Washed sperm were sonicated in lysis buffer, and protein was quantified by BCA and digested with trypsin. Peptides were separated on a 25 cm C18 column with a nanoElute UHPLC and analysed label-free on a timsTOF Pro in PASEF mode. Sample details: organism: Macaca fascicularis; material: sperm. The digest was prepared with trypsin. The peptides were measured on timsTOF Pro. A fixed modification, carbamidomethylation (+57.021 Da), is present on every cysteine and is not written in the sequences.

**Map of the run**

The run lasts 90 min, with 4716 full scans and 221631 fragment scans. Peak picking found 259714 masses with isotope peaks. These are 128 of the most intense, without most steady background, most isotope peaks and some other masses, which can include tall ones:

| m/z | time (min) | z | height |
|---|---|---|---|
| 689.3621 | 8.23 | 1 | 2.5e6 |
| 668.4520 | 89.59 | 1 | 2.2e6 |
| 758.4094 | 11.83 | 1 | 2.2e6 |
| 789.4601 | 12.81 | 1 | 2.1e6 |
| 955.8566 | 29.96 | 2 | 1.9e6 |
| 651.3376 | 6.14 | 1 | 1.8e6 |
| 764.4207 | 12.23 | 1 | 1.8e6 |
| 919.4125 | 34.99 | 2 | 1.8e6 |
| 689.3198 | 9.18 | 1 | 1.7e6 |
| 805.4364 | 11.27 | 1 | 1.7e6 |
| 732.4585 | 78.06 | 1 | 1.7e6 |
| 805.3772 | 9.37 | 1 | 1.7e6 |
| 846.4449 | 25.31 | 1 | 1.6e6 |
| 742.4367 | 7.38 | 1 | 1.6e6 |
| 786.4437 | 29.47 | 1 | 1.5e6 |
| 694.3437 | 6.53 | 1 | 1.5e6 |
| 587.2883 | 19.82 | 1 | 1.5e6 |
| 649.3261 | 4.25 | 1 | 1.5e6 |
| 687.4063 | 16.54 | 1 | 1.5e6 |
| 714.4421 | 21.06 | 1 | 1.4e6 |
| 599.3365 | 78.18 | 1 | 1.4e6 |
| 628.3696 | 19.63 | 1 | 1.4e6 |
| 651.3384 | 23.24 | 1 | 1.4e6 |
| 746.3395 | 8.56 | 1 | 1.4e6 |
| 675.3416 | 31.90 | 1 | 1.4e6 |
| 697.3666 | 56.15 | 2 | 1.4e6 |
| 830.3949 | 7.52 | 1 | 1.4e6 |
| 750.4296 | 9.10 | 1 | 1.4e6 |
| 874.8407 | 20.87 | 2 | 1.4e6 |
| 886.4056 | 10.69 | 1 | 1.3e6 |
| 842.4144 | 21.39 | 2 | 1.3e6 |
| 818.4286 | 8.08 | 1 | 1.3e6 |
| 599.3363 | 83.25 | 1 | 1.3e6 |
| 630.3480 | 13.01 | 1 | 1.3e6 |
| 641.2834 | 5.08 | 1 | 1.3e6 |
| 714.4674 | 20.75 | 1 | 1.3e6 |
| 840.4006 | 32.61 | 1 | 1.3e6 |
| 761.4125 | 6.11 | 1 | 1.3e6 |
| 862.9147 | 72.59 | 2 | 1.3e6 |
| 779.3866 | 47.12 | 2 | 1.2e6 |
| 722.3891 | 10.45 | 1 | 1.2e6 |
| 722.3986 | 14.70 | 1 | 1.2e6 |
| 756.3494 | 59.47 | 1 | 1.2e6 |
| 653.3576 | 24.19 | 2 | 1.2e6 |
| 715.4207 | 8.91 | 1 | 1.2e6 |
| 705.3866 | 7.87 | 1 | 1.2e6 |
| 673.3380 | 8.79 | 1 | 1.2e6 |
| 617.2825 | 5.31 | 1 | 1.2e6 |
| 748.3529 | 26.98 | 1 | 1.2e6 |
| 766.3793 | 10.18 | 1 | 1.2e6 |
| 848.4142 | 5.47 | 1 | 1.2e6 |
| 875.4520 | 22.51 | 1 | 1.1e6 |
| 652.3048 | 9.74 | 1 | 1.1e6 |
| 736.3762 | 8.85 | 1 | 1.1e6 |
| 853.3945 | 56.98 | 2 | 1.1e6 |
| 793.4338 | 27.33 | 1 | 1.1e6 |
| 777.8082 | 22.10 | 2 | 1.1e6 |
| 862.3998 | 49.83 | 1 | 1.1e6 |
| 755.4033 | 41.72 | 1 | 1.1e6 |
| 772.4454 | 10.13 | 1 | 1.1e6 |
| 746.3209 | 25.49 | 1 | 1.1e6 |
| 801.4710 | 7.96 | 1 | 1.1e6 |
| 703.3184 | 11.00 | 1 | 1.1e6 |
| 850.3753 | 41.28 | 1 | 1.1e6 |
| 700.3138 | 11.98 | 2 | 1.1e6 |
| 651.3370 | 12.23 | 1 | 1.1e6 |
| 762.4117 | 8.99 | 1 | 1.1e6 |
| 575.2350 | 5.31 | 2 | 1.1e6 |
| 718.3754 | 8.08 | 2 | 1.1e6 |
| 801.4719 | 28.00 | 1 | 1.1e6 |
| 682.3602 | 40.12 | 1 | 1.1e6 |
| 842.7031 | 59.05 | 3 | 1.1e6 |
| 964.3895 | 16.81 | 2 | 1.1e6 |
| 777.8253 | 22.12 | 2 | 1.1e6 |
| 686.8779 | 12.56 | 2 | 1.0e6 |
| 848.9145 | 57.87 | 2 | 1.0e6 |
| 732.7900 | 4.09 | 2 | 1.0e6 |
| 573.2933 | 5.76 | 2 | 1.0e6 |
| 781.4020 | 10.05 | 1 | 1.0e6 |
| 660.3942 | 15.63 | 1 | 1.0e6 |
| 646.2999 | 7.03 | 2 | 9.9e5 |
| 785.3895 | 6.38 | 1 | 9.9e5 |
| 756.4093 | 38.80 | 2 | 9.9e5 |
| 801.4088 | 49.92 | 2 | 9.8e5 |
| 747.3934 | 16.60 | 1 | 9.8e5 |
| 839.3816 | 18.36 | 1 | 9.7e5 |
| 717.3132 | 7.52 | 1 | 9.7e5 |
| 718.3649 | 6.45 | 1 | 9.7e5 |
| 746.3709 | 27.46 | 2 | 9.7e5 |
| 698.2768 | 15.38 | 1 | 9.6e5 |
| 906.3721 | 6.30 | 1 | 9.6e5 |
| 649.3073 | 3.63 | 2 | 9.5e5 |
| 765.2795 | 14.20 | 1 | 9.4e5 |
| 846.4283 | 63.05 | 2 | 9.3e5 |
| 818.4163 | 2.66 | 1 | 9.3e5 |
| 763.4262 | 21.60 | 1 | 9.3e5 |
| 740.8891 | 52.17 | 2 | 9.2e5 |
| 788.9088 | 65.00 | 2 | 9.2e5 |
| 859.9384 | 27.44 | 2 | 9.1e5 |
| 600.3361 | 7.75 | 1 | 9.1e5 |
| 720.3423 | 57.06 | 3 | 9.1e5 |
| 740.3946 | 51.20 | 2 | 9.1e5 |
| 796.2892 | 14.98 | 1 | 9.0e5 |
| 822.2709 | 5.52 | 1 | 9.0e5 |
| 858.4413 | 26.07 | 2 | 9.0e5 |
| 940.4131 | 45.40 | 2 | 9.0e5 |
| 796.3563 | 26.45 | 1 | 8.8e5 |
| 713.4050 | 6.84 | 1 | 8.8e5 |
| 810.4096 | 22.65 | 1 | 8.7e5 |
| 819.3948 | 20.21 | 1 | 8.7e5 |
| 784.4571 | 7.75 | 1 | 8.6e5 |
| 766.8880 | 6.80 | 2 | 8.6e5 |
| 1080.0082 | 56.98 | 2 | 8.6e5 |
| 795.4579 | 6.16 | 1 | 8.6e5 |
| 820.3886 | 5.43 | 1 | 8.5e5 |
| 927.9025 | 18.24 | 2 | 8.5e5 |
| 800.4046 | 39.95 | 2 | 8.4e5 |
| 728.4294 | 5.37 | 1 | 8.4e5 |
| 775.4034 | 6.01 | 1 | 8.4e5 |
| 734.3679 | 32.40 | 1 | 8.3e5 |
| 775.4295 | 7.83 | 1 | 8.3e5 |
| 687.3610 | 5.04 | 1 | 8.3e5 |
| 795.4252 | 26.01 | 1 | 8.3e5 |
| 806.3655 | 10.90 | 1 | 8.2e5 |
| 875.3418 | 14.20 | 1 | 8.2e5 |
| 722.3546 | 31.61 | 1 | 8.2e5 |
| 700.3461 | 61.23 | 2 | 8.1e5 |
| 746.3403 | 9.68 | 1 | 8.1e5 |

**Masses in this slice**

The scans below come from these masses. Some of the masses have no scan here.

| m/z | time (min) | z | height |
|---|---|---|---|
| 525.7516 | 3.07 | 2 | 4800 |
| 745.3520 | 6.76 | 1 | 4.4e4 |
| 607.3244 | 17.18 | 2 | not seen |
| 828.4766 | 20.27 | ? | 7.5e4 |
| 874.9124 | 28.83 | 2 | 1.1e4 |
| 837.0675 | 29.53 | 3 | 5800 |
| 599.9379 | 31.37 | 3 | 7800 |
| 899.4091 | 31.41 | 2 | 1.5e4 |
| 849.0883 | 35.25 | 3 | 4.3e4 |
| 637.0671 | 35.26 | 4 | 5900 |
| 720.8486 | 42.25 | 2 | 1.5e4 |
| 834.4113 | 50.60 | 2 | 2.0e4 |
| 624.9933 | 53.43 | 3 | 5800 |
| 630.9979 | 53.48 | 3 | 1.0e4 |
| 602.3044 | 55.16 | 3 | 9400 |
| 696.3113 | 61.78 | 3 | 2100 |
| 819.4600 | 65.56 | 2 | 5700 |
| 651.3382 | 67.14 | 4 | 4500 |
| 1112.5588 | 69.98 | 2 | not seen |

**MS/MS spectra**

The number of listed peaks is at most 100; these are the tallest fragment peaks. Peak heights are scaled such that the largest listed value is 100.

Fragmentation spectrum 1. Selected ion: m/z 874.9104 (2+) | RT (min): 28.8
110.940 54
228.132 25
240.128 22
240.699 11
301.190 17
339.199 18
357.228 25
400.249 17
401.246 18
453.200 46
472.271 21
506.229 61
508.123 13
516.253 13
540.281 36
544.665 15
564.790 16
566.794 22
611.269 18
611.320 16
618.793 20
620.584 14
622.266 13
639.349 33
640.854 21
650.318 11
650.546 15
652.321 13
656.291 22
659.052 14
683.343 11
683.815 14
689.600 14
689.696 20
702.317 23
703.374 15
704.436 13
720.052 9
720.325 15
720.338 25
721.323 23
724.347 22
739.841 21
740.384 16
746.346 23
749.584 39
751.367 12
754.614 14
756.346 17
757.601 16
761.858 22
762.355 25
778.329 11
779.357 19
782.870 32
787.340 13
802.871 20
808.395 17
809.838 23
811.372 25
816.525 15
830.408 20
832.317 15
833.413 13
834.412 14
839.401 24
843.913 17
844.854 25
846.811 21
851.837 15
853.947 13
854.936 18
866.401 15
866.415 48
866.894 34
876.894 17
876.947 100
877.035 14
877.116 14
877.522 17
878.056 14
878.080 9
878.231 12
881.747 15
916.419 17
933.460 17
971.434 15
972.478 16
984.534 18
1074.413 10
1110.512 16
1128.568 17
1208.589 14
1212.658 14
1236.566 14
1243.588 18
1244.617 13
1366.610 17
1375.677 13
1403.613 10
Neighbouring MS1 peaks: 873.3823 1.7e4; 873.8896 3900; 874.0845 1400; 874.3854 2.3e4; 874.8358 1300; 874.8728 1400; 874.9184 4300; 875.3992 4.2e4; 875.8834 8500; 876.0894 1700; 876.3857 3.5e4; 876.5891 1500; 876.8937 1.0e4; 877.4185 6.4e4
Fragment ions: {"506.23": "y4", "720.34": "y6 +VD", "833.41": "y7 +L", "1236.57": "y10 +HEH", "618.79": "y10++", "839.40": "y15++", "228.13": "b3 +AGV", "650.32": "b7", "779.36": "b8 +E", "916.42": "b9 +H", "1128.57": "b11 +LV", "564.79": "b11++", "1243.59": "b12 +D", "1403.61": "b13 +C", "702.32": "b13++", "830.41": "y15-H2O++", "751.37": "a8", "866.42": "prec-NH3++", "834.41": "y7 isotope"}
Proposed peptide: AGVGVEHEHLVDCAQK
Confidence: 99%

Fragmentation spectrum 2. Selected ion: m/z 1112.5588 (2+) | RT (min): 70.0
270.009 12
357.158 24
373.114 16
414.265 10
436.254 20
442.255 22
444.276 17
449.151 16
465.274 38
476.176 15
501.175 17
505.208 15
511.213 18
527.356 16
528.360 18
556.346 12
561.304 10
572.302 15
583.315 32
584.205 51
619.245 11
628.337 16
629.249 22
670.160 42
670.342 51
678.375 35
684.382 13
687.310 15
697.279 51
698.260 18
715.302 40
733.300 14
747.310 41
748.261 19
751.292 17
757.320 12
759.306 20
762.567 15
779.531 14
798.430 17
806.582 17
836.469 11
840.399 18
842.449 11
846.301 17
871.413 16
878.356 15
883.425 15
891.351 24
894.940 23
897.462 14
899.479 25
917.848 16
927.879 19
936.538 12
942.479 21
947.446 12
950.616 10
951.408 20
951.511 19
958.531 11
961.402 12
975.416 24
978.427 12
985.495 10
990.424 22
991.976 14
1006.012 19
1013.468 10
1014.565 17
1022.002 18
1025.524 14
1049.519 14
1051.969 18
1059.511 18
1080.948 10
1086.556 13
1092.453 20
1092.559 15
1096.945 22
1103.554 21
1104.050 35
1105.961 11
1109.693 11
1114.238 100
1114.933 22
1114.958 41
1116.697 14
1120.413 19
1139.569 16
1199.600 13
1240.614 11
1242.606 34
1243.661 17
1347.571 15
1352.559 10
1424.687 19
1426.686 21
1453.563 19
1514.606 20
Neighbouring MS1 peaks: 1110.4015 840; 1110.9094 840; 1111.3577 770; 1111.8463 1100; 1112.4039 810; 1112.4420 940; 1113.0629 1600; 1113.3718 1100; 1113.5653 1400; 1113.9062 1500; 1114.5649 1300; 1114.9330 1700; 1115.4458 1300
Fragment ions: {"436.25": "y4", "583.32": "y5 +F", "670.34": "y6 +S", "897.46": "y8 +NL", "1025.52": "y9 +Q", "1139.57": "y10 +N", "1240.61": "y11 +T", "1426.69": "y12 +W", "442.26": "b4", "684.38": "b6 +IE", "798.43": "b7 +N", "1199.60": "b10 +WTN", "883.43": "y15-NH3++", "414.27": "a4", "1103.55": "prec-H2O++", "1104.05": "prec-NH3++"}
Proposed peptide: LTQVIENWTNQNLSFAAFK
Confidence: 90%

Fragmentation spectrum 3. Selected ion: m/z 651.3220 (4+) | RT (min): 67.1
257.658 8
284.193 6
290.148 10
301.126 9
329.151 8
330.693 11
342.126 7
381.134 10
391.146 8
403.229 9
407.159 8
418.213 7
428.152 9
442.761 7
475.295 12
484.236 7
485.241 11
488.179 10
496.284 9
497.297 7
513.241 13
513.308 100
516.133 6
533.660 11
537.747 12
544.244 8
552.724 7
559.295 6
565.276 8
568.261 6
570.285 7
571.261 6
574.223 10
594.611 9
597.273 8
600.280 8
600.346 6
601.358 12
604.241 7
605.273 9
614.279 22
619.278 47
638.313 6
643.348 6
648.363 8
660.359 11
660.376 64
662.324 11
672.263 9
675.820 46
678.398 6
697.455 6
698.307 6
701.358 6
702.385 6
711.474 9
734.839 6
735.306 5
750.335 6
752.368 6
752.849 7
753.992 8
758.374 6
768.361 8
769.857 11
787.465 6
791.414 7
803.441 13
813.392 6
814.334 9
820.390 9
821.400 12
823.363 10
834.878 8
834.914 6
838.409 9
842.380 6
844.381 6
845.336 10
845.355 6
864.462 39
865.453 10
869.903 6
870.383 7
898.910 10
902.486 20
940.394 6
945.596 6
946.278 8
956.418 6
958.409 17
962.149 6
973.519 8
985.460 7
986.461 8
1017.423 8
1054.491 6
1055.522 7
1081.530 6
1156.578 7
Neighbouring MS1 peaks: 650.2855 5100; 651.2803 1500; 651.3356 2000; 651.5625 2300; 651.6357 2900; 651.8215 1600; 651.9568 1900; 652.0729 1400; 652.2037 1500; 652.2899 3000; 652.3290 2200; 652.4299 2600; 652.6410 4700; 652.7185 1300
Fragment ions: {"513.31": "y4", "660.38": "y5 +F", "330.69": "y5++", "864.46": "y7 +GF", "513.24": "b4", "537.75": "b9++", "619.28": "b10++ +Y", "675.82": "b11++ +I", "752.85": "b13++ +PG", "869.90": "b15++ +YA", "496.28": "y4-NH3", "643.35": "y5-NH3", "1081.53": "y9-NH3"}
Proposed peptide: HDLFTPEPHYIPGYAGFFPQLR
Confidence: 90%

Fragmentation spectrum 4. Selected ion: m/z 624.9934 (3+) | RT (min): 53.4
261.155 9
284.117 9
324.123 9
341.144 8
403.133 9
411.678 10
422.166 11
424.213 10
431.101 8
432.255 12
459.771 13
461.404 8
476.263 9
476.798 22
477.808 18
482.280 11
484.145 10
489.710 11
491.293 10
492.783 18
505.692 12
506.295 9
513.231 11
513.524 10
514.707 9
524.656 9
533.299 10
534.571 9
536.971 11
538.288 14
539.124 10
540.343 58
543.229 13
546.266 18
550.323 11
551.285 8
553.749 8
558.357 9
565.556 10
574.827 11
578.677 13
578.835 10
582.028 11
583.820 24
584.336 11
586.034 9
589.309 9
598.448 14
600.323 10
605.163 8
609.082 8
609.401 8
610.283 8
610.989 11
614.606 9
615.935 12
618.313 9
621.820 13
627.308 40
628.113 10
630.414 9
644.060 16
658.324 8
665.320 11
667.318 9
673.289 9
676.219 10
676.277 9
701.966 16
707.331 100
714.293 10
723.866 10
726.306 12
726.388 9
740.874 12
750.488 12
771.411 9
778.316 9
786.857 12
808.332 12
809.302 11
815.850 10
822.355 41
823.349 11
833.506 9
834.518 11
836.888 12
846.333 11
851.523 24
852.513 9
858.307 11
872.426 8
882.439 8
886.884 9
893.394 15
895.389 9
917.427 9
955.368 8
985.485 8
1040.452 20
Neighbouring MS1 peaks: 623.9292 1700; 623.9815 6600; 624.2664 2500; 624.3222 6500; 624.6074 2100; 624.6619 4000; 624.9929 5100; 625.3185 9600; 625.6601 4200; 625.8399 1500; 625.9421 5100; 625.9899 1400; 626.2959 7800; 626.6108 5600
Fragment ions: {"261.16": "y2 +NK", "424.21": "y3 +Y", "610.28": "y5 +AD", "707.33": "y6 +P", "822.36": "y7 +D", "411.68": "y7++", "893.39": "y8 +A", "1040.45": "y9 +F", "667.32": "y12++ +PLT(-h2o)", "723.87": "y13++ +L", "540.34": "b5", "750.49": "b7 +PL", "833.51": "b8 +T(-h2o)", "583.82": "b11++ +FAD", "553.75": "y10-NH3++", "658.32": "y12-H2O++", "771.41": "y14-H2O++", "482.28": "b9-NH3++", "574.83": "b11-H2O++", "627.31": "internal-PLT(-h2o)FAD"}
Proposed peptide: KQGLLPLT(-h2o)FADPADYNK
Confidence: 85%
Other contenders: something unlisted, 15%

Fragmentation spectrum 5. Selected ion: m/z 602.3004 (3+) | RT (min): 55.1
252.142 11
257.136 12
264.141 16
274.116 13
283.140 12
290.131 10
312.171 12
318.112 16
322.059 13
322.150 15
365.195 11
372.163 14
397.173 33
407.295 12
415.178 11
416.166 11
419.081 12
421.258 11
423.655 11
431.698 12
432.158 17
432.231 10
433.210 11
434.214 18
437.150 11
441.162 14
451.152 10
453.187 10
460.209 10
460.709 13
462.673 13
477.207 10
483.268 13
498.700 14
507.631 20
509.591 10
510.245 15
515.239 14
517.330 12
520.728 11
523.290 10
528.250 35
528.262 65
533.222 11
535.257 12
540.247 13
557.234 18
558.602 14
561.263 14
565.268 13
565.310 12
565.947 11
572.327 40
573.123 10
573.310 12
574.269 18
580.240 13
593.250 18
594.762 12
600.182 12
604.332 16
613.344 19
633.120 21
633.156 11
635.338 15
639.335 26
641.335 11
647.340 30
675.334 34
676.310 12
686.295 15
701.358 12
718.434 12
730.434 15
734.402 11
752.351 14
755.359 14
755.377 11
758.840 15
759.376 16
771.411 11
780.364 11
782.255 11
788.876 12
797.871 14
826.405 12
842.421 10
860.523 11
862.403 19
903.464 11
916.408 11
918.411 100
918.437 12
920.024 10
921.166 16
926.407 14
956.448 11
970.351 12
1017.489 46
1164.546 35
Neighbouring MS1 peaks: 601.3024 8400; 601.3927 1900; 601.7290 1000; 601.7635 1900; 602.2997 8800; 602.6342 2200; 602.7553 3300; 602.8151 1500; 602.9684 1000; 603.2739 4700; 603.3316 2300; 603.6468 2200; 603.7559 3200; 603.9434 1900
Fragment ions: {"312.17": "y2 +HR", "572.33": "y4 +FL", "701.36": "y5 +E", "918.44": "y7 +GC", "1017.49": "y8 +V", "1164.55": "y9 +F", "639.34": "y10++ +I", "797.87": "y13++ +SET", "528.26": "b5", "641.34": "b6 +I", "574.27": "y9-NH3++", "788.88": "y13-H2O++", "510.25": "b5-H2O"}
Proposed peptide: LPSETIFVGCEFLHR
Confidence: 90%

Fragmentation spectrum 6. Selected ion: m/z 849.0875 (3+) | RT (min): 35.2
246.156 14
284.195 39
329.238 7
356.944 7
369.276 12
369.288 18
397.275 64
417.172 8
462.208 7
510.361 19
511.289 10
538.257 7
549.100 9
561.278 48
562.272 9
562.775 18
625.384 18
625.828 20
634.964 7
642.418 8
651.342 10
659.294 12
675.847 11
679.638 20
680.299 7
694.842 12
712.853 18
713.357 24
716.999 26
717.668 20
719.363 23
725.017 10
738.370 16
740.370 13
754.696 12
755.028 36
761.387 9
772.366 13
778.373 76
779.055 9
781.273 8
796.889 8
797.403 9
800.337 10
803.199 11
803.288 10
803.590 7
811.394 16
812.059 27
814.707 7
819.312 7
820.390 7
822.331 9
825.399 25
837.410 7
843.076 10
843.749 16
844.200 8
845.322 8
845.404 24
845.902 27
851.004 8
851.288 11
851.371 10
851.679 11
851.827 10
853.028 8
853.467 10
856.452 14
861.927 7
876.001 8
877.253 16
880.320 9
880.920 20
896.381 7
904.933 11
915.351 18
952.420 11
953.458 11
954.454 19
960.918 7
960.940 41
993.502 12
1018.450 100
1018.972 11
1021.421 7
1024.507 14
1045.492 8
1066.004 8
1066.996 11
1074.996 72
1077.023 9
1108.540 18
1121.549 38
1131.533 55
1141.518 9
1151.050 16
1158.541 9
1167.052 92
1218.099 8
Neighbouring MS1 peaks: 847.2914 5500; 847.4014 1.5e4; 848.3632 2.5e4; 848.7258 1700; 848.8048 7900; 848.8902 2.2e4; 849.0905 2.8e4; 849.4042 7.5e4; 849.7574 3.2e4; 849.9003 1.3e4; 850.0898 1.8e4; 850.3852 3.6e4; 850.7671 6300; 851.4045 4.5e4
Fragment ions: {"246.16": "y2 +AR", "538.26": "y4 +YE", "651.34": "y5 +L", "738.37": "y6 +S", "825.40": "y7 +S", "953.46": "y8 +Q", "1024.51": "y9 +A", "1121.55": "y10 +P", "561.28": "y10++", "675.85": "y12++ +TK", "719.36": "y13++ +S", "845.40": "y15++ +HD", "880.92": "y16++ +A", "960.94": "y17++ +C", "1018.45": "y18++ +D", "1075.00": "y19++ +L", "1131.53": "y20++ +L", "754.70": "y20+++", "1167.05": "y21++ +A", "778.37": "y21+++", "811.39": "y22+++ +V", "284.20": "b3 +LVA", "397.28": "b4 +L", "510.36": "b5 +L", "625.38": "b6 +D", "856.45": "b8 +CA", "993.50": "b9 +H", "1108.54": "b10 +D", "712.85": "b13++ +STK", "761.39": "b14++ +P", "952.42": "y17-NH3++", "1158.54": "y21-NH3++", "1077.02": "b20-H2O++", "843.08": "prec-H2O+++", "713.36": "b13++ isotope", "845.90": "y15++ isotope"}
Proposed peptide: LVALLDCAHDSTKPAQSSLYEAR
Confidence: 99%

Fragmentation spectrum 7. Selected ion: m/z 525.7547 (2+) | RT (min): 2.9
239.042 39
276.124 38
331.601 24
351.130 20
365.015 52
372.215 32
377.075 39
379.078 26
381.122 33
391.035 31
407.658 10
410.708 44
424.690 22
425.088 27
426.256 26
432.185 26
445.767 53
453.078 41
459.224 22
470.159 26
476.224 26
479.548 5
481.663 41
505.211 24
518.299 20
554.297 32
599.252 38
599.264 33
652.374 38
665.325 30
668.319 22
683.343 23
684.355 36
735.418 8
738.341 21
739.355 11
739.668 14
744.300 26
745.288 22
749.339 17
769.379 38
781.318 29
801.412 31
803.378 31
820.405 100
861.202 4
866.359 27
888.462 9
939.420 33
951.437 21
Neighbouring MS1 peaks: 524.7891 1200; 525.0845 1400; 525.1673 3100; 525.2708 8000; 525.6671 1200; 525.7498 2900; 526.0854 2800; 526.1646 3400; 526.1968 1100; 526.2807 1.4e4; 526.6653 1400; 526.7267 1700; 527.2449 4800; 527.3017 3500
Fragment ions: {"554.30": "y4", "683.34": "y5 +E", "820.41": "y6 +H", "410.71": "y6++", "951.44": "y7 +M", "476.22": "y7++", "665.33": "y5-H2O", "803.38": "y6-NH3"}
Proposed peptide: VMHEEHLR
Confidence: 98%

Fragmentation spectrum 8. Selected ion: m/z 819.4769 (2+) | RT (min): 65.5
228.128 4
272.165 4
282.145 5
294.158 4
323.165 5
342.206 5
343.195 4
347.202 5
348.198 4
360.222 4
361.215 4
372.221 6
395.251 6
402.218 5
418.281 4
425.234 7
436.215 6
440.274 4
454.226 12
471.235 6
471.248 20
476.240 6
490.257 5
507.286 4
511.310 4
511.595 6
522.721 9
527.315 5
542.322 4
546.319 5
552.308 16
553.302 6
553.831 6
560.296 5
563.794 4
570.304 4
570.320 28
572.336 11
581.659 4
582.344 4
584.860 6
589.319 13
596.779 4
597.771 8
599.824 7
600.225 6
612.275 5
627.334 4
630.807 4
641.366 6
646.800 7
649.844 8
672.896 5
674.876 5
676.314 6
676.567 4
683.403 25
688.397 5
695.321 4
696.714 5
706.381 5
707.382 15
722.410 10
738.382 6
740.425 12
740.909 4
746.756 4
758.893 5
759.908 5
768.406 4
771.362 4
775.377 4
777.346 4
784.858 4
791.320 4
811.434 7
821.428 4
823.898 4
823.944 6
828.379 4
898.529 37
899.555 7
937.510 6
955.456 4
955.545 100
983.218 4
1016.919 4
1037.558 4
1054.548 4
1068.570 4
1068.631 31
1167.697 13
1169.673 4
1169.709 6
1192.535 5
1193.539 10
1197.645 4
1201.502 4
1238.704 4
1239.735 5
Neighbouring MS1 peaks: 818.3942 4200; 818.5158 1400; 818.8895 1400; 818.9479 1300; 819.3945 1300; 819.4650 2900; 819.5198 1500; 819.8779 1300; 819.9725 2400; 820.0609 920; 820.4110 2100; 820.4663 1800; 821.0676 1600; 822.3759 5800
Fragment ions: {"347.20": "y3 +TAR", "476.24": "y4 +E", "589.32": "y5 +L", "688.40": "y6 +V", "898.53": "y8 +PL", "955.55": "y9 +G", "1068.63": "y10 +L", "1167.70": "y11 +V", "471.25": "b5", "570.32": "b6 +V", "683.40": "b7 +L", "740.43": "b8 +G", "454.23": "b5-NH3", "552.31": "b6-H2O", "553.30": "b6-NH3", "722.41": "b8-H2O", "542.32": "a6"}
Proposed peptide: ATVQAVLGPLVLETAR
Confidence: 98%

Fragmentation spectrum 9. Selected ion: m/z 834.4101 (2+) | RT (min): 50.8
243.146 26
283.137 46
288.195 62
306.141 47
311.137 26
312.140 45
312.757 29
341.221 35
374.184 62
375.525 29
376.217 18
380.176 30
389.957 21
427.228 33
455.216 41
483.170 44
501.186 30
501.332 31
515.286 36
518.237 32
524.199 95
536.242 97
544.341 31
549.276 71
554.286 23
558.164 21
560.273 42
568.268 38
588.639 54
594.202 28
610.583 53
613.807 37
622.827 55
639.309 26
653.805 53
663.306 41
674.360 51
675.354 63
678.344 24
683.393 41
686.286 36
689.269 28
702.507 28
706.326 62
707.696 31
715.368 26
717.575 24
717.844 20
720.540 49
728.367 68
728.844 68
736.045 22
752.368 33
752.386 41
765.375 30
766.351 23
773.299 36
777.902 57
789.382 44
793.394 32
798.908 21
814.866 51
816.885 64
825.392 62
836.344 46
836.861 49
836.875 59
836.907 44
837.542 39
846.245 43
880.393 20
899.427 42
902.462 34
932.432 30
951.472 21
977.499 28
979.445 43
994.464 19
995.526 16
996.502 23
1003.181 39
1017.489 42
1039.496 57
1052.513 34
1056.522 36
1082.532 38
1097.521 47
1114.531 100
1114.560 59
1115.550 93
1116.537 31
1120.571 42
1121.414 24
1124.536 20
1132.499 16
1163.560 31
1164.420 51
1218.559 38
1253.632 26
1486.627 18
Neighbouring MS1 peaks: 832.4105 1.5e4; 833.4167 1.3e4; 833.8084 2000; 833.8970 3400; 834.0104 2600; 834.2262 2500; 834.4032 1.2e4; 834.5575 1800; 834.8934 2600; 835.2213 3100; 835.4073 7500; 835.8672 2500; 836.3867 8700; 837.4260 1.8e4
Fragment ions: none made
Proposed peptide: none found

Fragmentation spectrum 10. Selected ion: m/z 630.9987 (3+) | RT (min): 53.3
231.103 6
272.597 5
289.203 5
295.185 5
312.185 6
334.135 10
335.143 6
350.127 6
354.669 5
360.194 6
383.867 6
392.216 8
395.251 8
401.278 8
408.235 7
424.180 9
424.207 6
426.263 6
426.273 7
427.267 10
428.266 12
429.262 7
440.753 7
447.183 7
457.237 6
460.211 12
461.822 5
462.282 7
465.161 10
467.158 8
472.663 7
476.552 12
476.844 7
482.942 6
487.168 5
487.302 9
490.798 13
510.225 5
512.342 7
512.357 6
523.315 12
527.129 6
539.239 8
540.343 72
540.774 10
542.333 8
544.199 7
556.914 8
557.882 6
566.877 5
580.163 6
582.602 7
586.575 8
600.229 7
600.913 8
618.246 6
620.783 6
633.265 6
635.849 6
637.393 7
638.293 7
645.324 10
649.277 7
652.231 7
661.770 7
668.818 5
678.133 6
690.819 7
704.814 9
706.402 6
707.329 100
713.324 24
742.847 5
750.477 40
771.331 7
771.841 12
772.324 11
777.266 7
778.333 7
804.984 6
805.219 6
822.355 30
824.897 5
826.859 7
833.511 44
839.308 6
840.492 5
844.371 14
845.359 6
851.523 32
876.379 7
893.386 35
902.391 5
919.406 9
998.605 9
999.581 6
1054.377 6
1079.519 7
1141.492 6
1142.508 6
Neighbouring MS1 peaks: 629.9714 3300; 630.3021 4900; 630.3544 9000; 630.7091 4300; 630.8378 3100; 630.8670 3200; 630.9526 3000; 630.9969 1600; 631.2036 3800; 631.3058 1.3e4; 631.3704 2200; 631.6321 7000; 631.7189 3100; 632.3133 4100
Relative to scan 4, this peptide measures about 18.02 Da heavier. Shared peaks include scan 4's b5, b7, y3, y6, y7 and y8. Shifted by that mass: that scan's b8 to 851.52.
Fragment ions: {"424.21": "y3 +YNK", "539.24": "y4 +D", "707.33": "y6 +PA", "822.36": "y7 +D", "893.39": "y8 +A", "1141.49": "y10 +TF", "427.27": "b4", "540.34": "b5 +L", "637.39": "b6 +P", "750.48": "b7 +L", "851.52": "b8 +T", "426.27": "b8++", "998.61": "b9 +F", "523.32": "b5-NH3", "833.51": "b8-H2O", "490.80": "b9-H2O++", "334.14": "internal-FAD", "447.18": "internal-PADY"}
Proposed peptide: KQGLLPLTFADPADYNK
Confidence: 99%

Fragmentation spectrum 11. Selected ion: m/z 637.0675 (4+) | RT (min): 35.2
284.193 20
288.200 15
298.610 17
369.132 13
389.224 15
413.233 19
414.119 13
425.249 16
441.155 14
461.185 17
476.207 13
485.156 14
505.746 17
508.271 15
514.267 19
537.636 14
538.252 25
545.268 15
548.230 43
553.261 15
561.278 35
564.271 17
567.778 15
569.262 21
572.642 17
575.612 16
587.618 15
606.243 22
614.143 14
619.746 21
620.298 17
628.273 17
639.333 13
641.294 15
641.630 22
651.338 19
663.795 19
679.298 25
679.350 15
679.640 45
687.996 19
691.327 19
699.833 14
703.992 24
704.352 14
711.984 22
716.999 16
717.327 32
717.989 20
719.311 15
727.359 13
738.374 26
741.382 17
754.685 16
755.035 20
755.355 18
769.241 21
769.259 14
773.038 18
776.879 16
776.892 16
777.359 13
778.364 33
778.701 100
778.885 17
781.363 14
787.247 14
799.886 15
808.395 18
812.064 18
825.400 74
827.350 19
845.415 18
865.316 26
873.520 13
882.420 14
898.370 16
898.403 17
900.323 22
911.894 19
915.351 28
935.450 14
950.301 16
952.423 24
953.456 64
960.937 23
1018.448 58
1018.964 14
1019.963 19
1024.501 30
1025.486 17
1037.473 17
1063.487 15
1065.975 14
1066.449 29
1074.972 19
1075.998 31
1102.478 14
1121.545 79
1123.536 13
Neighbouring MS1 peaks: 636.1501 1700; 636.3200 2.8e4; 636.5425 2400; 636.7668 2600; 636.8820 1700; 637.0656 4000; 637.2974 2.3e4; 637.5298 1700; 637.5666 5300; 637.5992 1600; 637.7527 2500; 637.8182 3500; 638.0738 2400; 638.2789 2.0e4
The same neutral mass as scan 6, in a different charge state and at about the same time. The peaks in common include that scan's y10, y10++, y15++, y17++, y18++, y19++, y20+++ and y21+++.
Fragment ions: {"538.25": "y4", "651.34": "y5 +L", "738.37": "y6 +S", "825.40": "y7 +S", "953.46": "y8 +Q", "1024.50": "y9 +A", "1121.55": "y10 +P", "561.28": "y10++", "776.88": "y14++", "845.42": "y15++ +H", "587.62": "y16+++ +A", "960.94": "y17++ +C", "1018.45": "y18++ +D", "679.30": "y18+++", "1074.97": "y19++ +L", "717.00": "y19+++", "754.69": "y20+++ +L", "778.36": "y21+++ +A", "284.19": "b3 +LVA", "935.45": "y8-H2O", "952.42": "y17-NH3++", "1065.98": "y19-H2O++", "704.35": "b13-NH3++", "369.13": "internal-CAH", "413.23": "internal-ALLD", "425.25": "internal-KPAQ", "717.33": "y19+++ isotope"}
Proposed peptide: LVALLDCAHDSTKPAQSSLYEAR
Confidence: 99%

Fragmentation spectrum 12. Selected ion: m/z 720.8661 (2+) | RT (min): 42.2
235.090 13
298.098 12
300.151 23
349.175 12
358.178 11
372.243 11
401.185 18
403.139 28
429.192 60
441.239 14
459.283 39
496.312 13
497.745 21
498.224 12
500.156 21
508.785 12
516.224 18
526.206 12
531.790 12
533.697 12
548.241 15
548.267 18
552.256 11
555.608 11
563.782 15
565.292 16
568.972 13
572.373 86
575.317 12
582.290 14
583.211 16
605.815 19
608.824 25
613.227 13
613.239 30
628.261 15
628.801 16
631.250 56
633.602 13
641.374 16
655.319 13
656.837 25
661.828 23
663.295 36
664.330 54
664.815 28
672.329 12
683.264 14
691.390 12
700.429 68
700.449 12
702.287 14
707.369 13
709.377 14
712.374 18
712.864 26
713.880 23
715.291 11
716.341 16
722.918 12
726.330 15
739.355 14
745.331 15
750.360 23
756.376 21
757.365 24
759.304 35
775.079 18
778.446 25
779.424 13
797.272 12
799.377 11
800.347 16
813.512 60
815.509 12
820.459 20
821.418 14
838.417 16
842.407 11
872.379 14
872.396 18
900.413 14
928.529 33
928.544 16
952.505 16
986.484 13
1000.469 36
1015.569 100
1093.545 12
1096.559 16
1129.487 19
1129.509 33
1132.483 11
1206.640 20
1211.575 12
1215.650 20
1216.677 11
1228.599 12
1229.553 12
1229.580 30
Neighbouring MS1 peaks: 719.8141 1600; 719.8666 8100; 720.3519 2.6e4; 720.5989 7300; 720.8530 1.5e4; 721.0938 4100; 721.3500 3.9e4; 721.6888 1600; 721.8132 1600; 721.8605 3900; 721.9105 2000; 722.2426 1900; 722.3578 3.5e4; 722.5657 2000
Fragment ions: {"235.09": "y2 +TD", "663.30": "y6", "800.35": "y7 +H", "1000.47": "y9 +TV", "1129.51": "y10 +E", "641.37": "b6", "778.45": "b7 +H", "1093.55": "b10 +PSM", "1206.64": "b11 +L", "548.24": "y5-H2O"}
Proposed peptide: VLVETVHPSMLTD
Confidence: 80%
Other contenders: something unlisted, 20%

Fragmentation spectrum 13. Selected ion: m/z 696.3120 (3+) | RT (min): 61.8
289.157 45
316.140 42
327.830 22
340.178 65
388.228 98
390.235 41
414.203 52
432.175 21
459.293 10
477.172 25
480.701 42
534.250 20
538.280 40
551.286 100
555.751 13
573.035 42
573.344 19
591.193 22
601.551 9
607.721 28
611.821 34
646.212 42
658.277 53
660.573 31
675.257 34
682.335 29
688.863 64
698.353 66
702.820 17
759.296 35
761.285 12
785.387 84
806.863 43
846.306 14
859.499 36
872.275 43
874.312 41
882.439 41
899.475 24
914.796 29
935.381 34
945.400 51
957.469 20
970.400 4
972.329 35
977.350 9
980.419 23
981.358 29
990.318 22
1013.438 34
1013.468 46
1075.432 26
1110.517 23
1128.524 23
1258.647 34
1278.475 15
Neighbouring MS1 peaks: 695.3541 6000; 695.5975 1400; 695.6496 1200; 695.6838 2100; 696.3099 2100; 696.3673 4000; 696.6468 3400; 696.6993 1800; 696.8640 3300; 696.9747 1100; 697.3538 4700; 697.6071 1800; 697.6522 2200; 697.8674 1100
Fragment ions: {"289.16": "y2 +NR", "388.23": "y3 +V", "551.29": "y4 +Y", "698.35": "y5 +F", "785.39": "y6 +S", "1128.52": "y9 +DDL", "759.30": "b7", "846.31": "b8 +S", "1110.52": "y9-H2O", "555.75": "y9-H2O++", "935.38": "y16-NH3++", "646.21": "internal-PDGECS"}
Proposed peptide: ISPDGECSIDDLSFYVNR
Confidence: 90%

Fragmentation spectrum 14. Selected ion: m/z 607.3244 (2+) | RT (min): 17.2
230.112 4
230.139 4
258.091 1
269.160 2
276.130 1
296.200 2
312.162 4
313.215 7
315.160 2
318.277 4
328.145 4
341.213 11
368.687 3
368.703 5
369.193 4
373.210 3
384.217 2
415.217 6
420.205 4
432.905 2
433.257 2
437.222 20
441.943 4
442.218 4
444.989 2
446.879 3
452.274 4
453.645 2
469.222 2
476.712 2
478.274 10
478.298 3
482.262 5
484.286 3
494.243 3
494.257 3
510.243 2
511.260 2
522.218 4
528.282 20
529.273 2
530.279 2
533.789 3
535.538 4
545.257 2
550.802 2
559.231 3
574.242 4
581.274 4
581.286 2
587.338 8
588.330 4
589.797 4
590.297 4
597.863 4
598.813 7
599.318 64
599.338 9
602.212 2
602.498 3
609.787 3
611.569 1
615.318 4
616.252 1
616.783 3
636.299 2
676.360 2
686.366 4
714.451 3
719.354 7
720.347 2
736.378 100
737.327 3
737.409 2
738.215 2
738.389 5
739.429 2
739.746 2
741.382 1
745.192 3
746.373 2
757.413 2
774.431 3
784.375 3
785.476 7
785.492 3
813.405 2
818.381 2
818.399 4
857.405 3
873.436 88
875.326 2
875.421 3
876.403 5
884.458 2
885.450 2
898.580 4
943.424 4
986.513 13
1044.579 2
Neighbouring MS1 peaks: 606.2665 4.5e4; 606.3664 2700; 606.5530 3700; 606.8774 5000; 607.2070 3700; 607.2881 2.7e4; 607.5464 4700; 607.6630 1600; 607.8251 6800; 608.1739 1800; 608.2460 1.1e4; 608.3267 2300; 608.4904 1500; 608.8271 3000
Fragment ions: {"528.28": "y5", "599.32": "y6 +A", "736.38": "y7 +H", "368.70": "y7++", "873.44": "y8 +H", "437.22": "y8++", "986.51": "y9 +I", "341.21": "b3 +NLI", "478.27": "b4 +H", "686.37": "b6 +HA", "757.41": "b7 +A", "885.45": "b8 +Q", "312.16": "y3-NH3", "511.26": "y5-NH3", "719.35": "y7-NH3", "313.22": "a3", "598.81": "prec-NH3++"}
Proposed peptide: NLIHHAAQGPR
Confidence: 99%

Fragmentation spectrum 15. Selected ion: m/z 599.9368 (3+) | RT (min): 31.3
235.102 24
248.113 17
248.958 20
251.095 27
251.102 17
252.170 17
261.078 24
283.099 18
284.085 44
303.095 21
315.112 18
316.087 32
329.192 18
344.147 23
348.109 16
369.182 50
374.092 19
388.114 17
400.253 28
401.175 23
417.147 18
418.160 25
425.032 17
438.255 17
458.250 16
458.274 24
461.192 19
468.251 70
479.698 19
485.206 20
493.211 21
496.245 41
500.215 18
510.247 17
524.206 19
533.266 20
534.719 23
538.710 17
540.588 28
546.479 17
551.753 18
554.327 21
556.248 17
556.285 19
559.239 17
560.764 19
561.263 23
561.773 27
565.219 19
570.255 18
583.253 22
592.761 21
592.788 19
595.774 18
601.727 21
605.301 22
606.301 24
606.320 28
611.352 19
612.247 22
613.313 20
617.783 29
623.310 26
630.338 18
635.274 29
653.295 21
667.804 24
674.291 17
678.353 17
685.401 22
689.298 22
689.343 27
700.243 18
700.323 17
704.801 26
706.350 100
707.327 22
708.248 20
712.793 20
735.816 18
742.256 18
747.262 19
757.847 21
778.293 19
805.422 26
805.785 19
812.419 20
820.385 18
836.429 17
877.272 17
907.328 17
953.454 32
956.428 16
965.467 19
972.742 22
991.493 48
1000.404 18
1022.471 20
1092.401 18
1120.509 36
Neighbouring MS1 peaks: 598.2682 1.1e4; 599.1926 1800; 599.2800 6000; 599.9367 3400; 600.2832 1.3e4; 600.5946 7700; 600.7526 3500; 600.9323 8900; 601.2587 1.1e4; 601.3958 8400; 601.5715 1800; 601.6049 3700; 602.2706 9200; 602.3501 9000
Fragment ions: {"369.18": "y4", "468.25": "y5 +V", "605.30": "y6 +H", "706.35": "y7 +T", "805.42": "y8 +V", "991.49": "y10 +GE", "496.25": "y10++", "1120.51": "y11 +E", "560.76": "y11++", "617.78": "y12++ +N", "401.18": "b3 +VWD", "551.75": "y11-H2O++", "561.26": "y11++ isotope"}
Proposed peptide: VWDYNEGEVTHVGVGH
Confidence: 99%

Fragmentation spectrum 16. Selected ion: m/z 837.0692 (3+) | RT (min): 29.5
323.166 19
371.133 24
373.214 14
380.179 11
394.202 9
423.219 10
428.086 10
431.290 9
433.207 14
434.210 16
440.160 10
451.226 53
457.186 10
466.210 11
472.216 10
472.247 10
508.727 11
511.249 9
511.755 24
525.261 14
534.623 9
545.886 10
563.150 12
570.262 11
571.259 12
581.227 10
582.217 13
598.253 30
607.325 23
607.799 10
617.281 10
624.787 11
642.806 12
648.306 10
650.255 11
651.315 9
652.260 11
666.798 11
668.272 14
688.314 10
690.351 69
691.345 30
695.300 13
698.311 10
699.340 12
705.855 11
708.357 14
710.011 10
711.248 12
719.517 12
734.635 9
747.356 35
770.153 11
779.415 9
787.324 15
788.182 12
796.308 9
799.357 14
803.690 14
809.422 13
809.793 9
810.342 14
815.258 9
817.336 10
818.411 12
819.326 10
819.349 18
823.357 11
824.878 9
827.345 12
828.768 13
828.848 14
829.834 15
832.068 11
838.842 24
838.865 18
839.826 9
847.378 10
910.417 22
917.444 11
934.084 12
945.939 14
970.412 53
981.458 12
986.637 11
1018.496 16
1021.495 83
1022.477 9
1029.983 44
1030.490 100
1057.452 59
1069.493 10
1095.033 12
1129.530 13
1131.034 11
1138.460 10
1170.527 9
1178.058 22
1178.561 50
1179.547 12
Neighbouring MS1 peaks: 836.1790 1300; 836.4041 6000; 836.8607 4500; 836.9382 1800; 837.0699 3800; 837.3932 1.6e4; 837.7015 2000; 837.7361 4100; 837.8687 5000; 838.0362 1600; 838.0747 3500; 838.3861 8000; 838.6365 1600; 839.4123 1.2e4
Fragment ions: {"373.21": "y3 +PTR", "607.33": "y5 +PH", "809.42": "y7 +TT", "1021.50": "y9 +PD", "511.25": "y9++", "910.42": "y16++", "945.94": "y17++ +A", "981.46": "y18++ +A", "1029.98": "y19++ +P", "1129.53": "y22++ +AGA", "1178.06": "y23++ +P", "323.17": "b4", "451.23": "b6 +GA", "690.35": "b9 +PAA", "691.35": "y6-NH3", "433.21": "b6-H2O", "394.20": "internal-PPAGA", "472.22": "internal-PTCL", "1030.49": "y19++ isotope", "1178.56": "y23++ isotope"}
Proposed peptide: GPPAGAPAAPETPTCLPDTTPHPTR
Confidence: 90%

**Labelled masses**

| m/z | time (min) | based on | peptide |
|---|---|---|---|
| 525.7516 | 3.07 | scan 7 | VMHEEHLR |
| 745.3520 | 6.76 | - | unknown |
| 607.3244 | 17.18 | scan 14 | NLIHHAAQGPR |
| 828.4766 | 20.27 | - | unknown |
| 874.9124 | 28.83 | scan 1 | AGVGVEHEHLVDCAQK |
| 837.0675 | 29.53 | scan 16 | GPPAGAPAAPETPTCLPDTTPHPTR |
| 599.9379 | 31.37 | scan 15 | VWDYNEGEVTHVGVGH |
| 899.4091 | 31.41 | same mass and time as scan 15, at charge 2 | VWDYNEGEVTHVGVGH |
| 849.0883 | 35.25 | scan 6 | LVALLDCAHDSTKPAQSSLYEAR |
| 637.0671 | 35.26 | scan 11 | LVALLDCAHDSTKPAQSSLYEAR |
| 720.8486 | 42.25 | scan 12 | VLVETVHPSMLTD (uncertain) |
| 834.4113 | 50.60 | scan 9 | unknown |
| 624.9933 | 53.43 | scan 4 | KQGLLPLT(-h2o)FADPADYNK |
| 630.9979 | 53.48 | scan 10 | KQGLLPLTFADPADYNK |
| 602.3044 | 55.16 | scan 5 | LPSETIFVGCEFLHR |
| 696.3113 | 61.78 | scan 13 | ISPDGECSIDDLSFYVNR |
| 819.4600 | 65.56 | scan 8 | ATVQAVLGPLVLETAR |
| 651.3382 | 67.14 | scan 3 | HDLFTPEPHYIPGYAGFFPQLR |
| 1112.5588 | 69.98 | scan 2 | LTQVIENWTNQNLSFAAFK |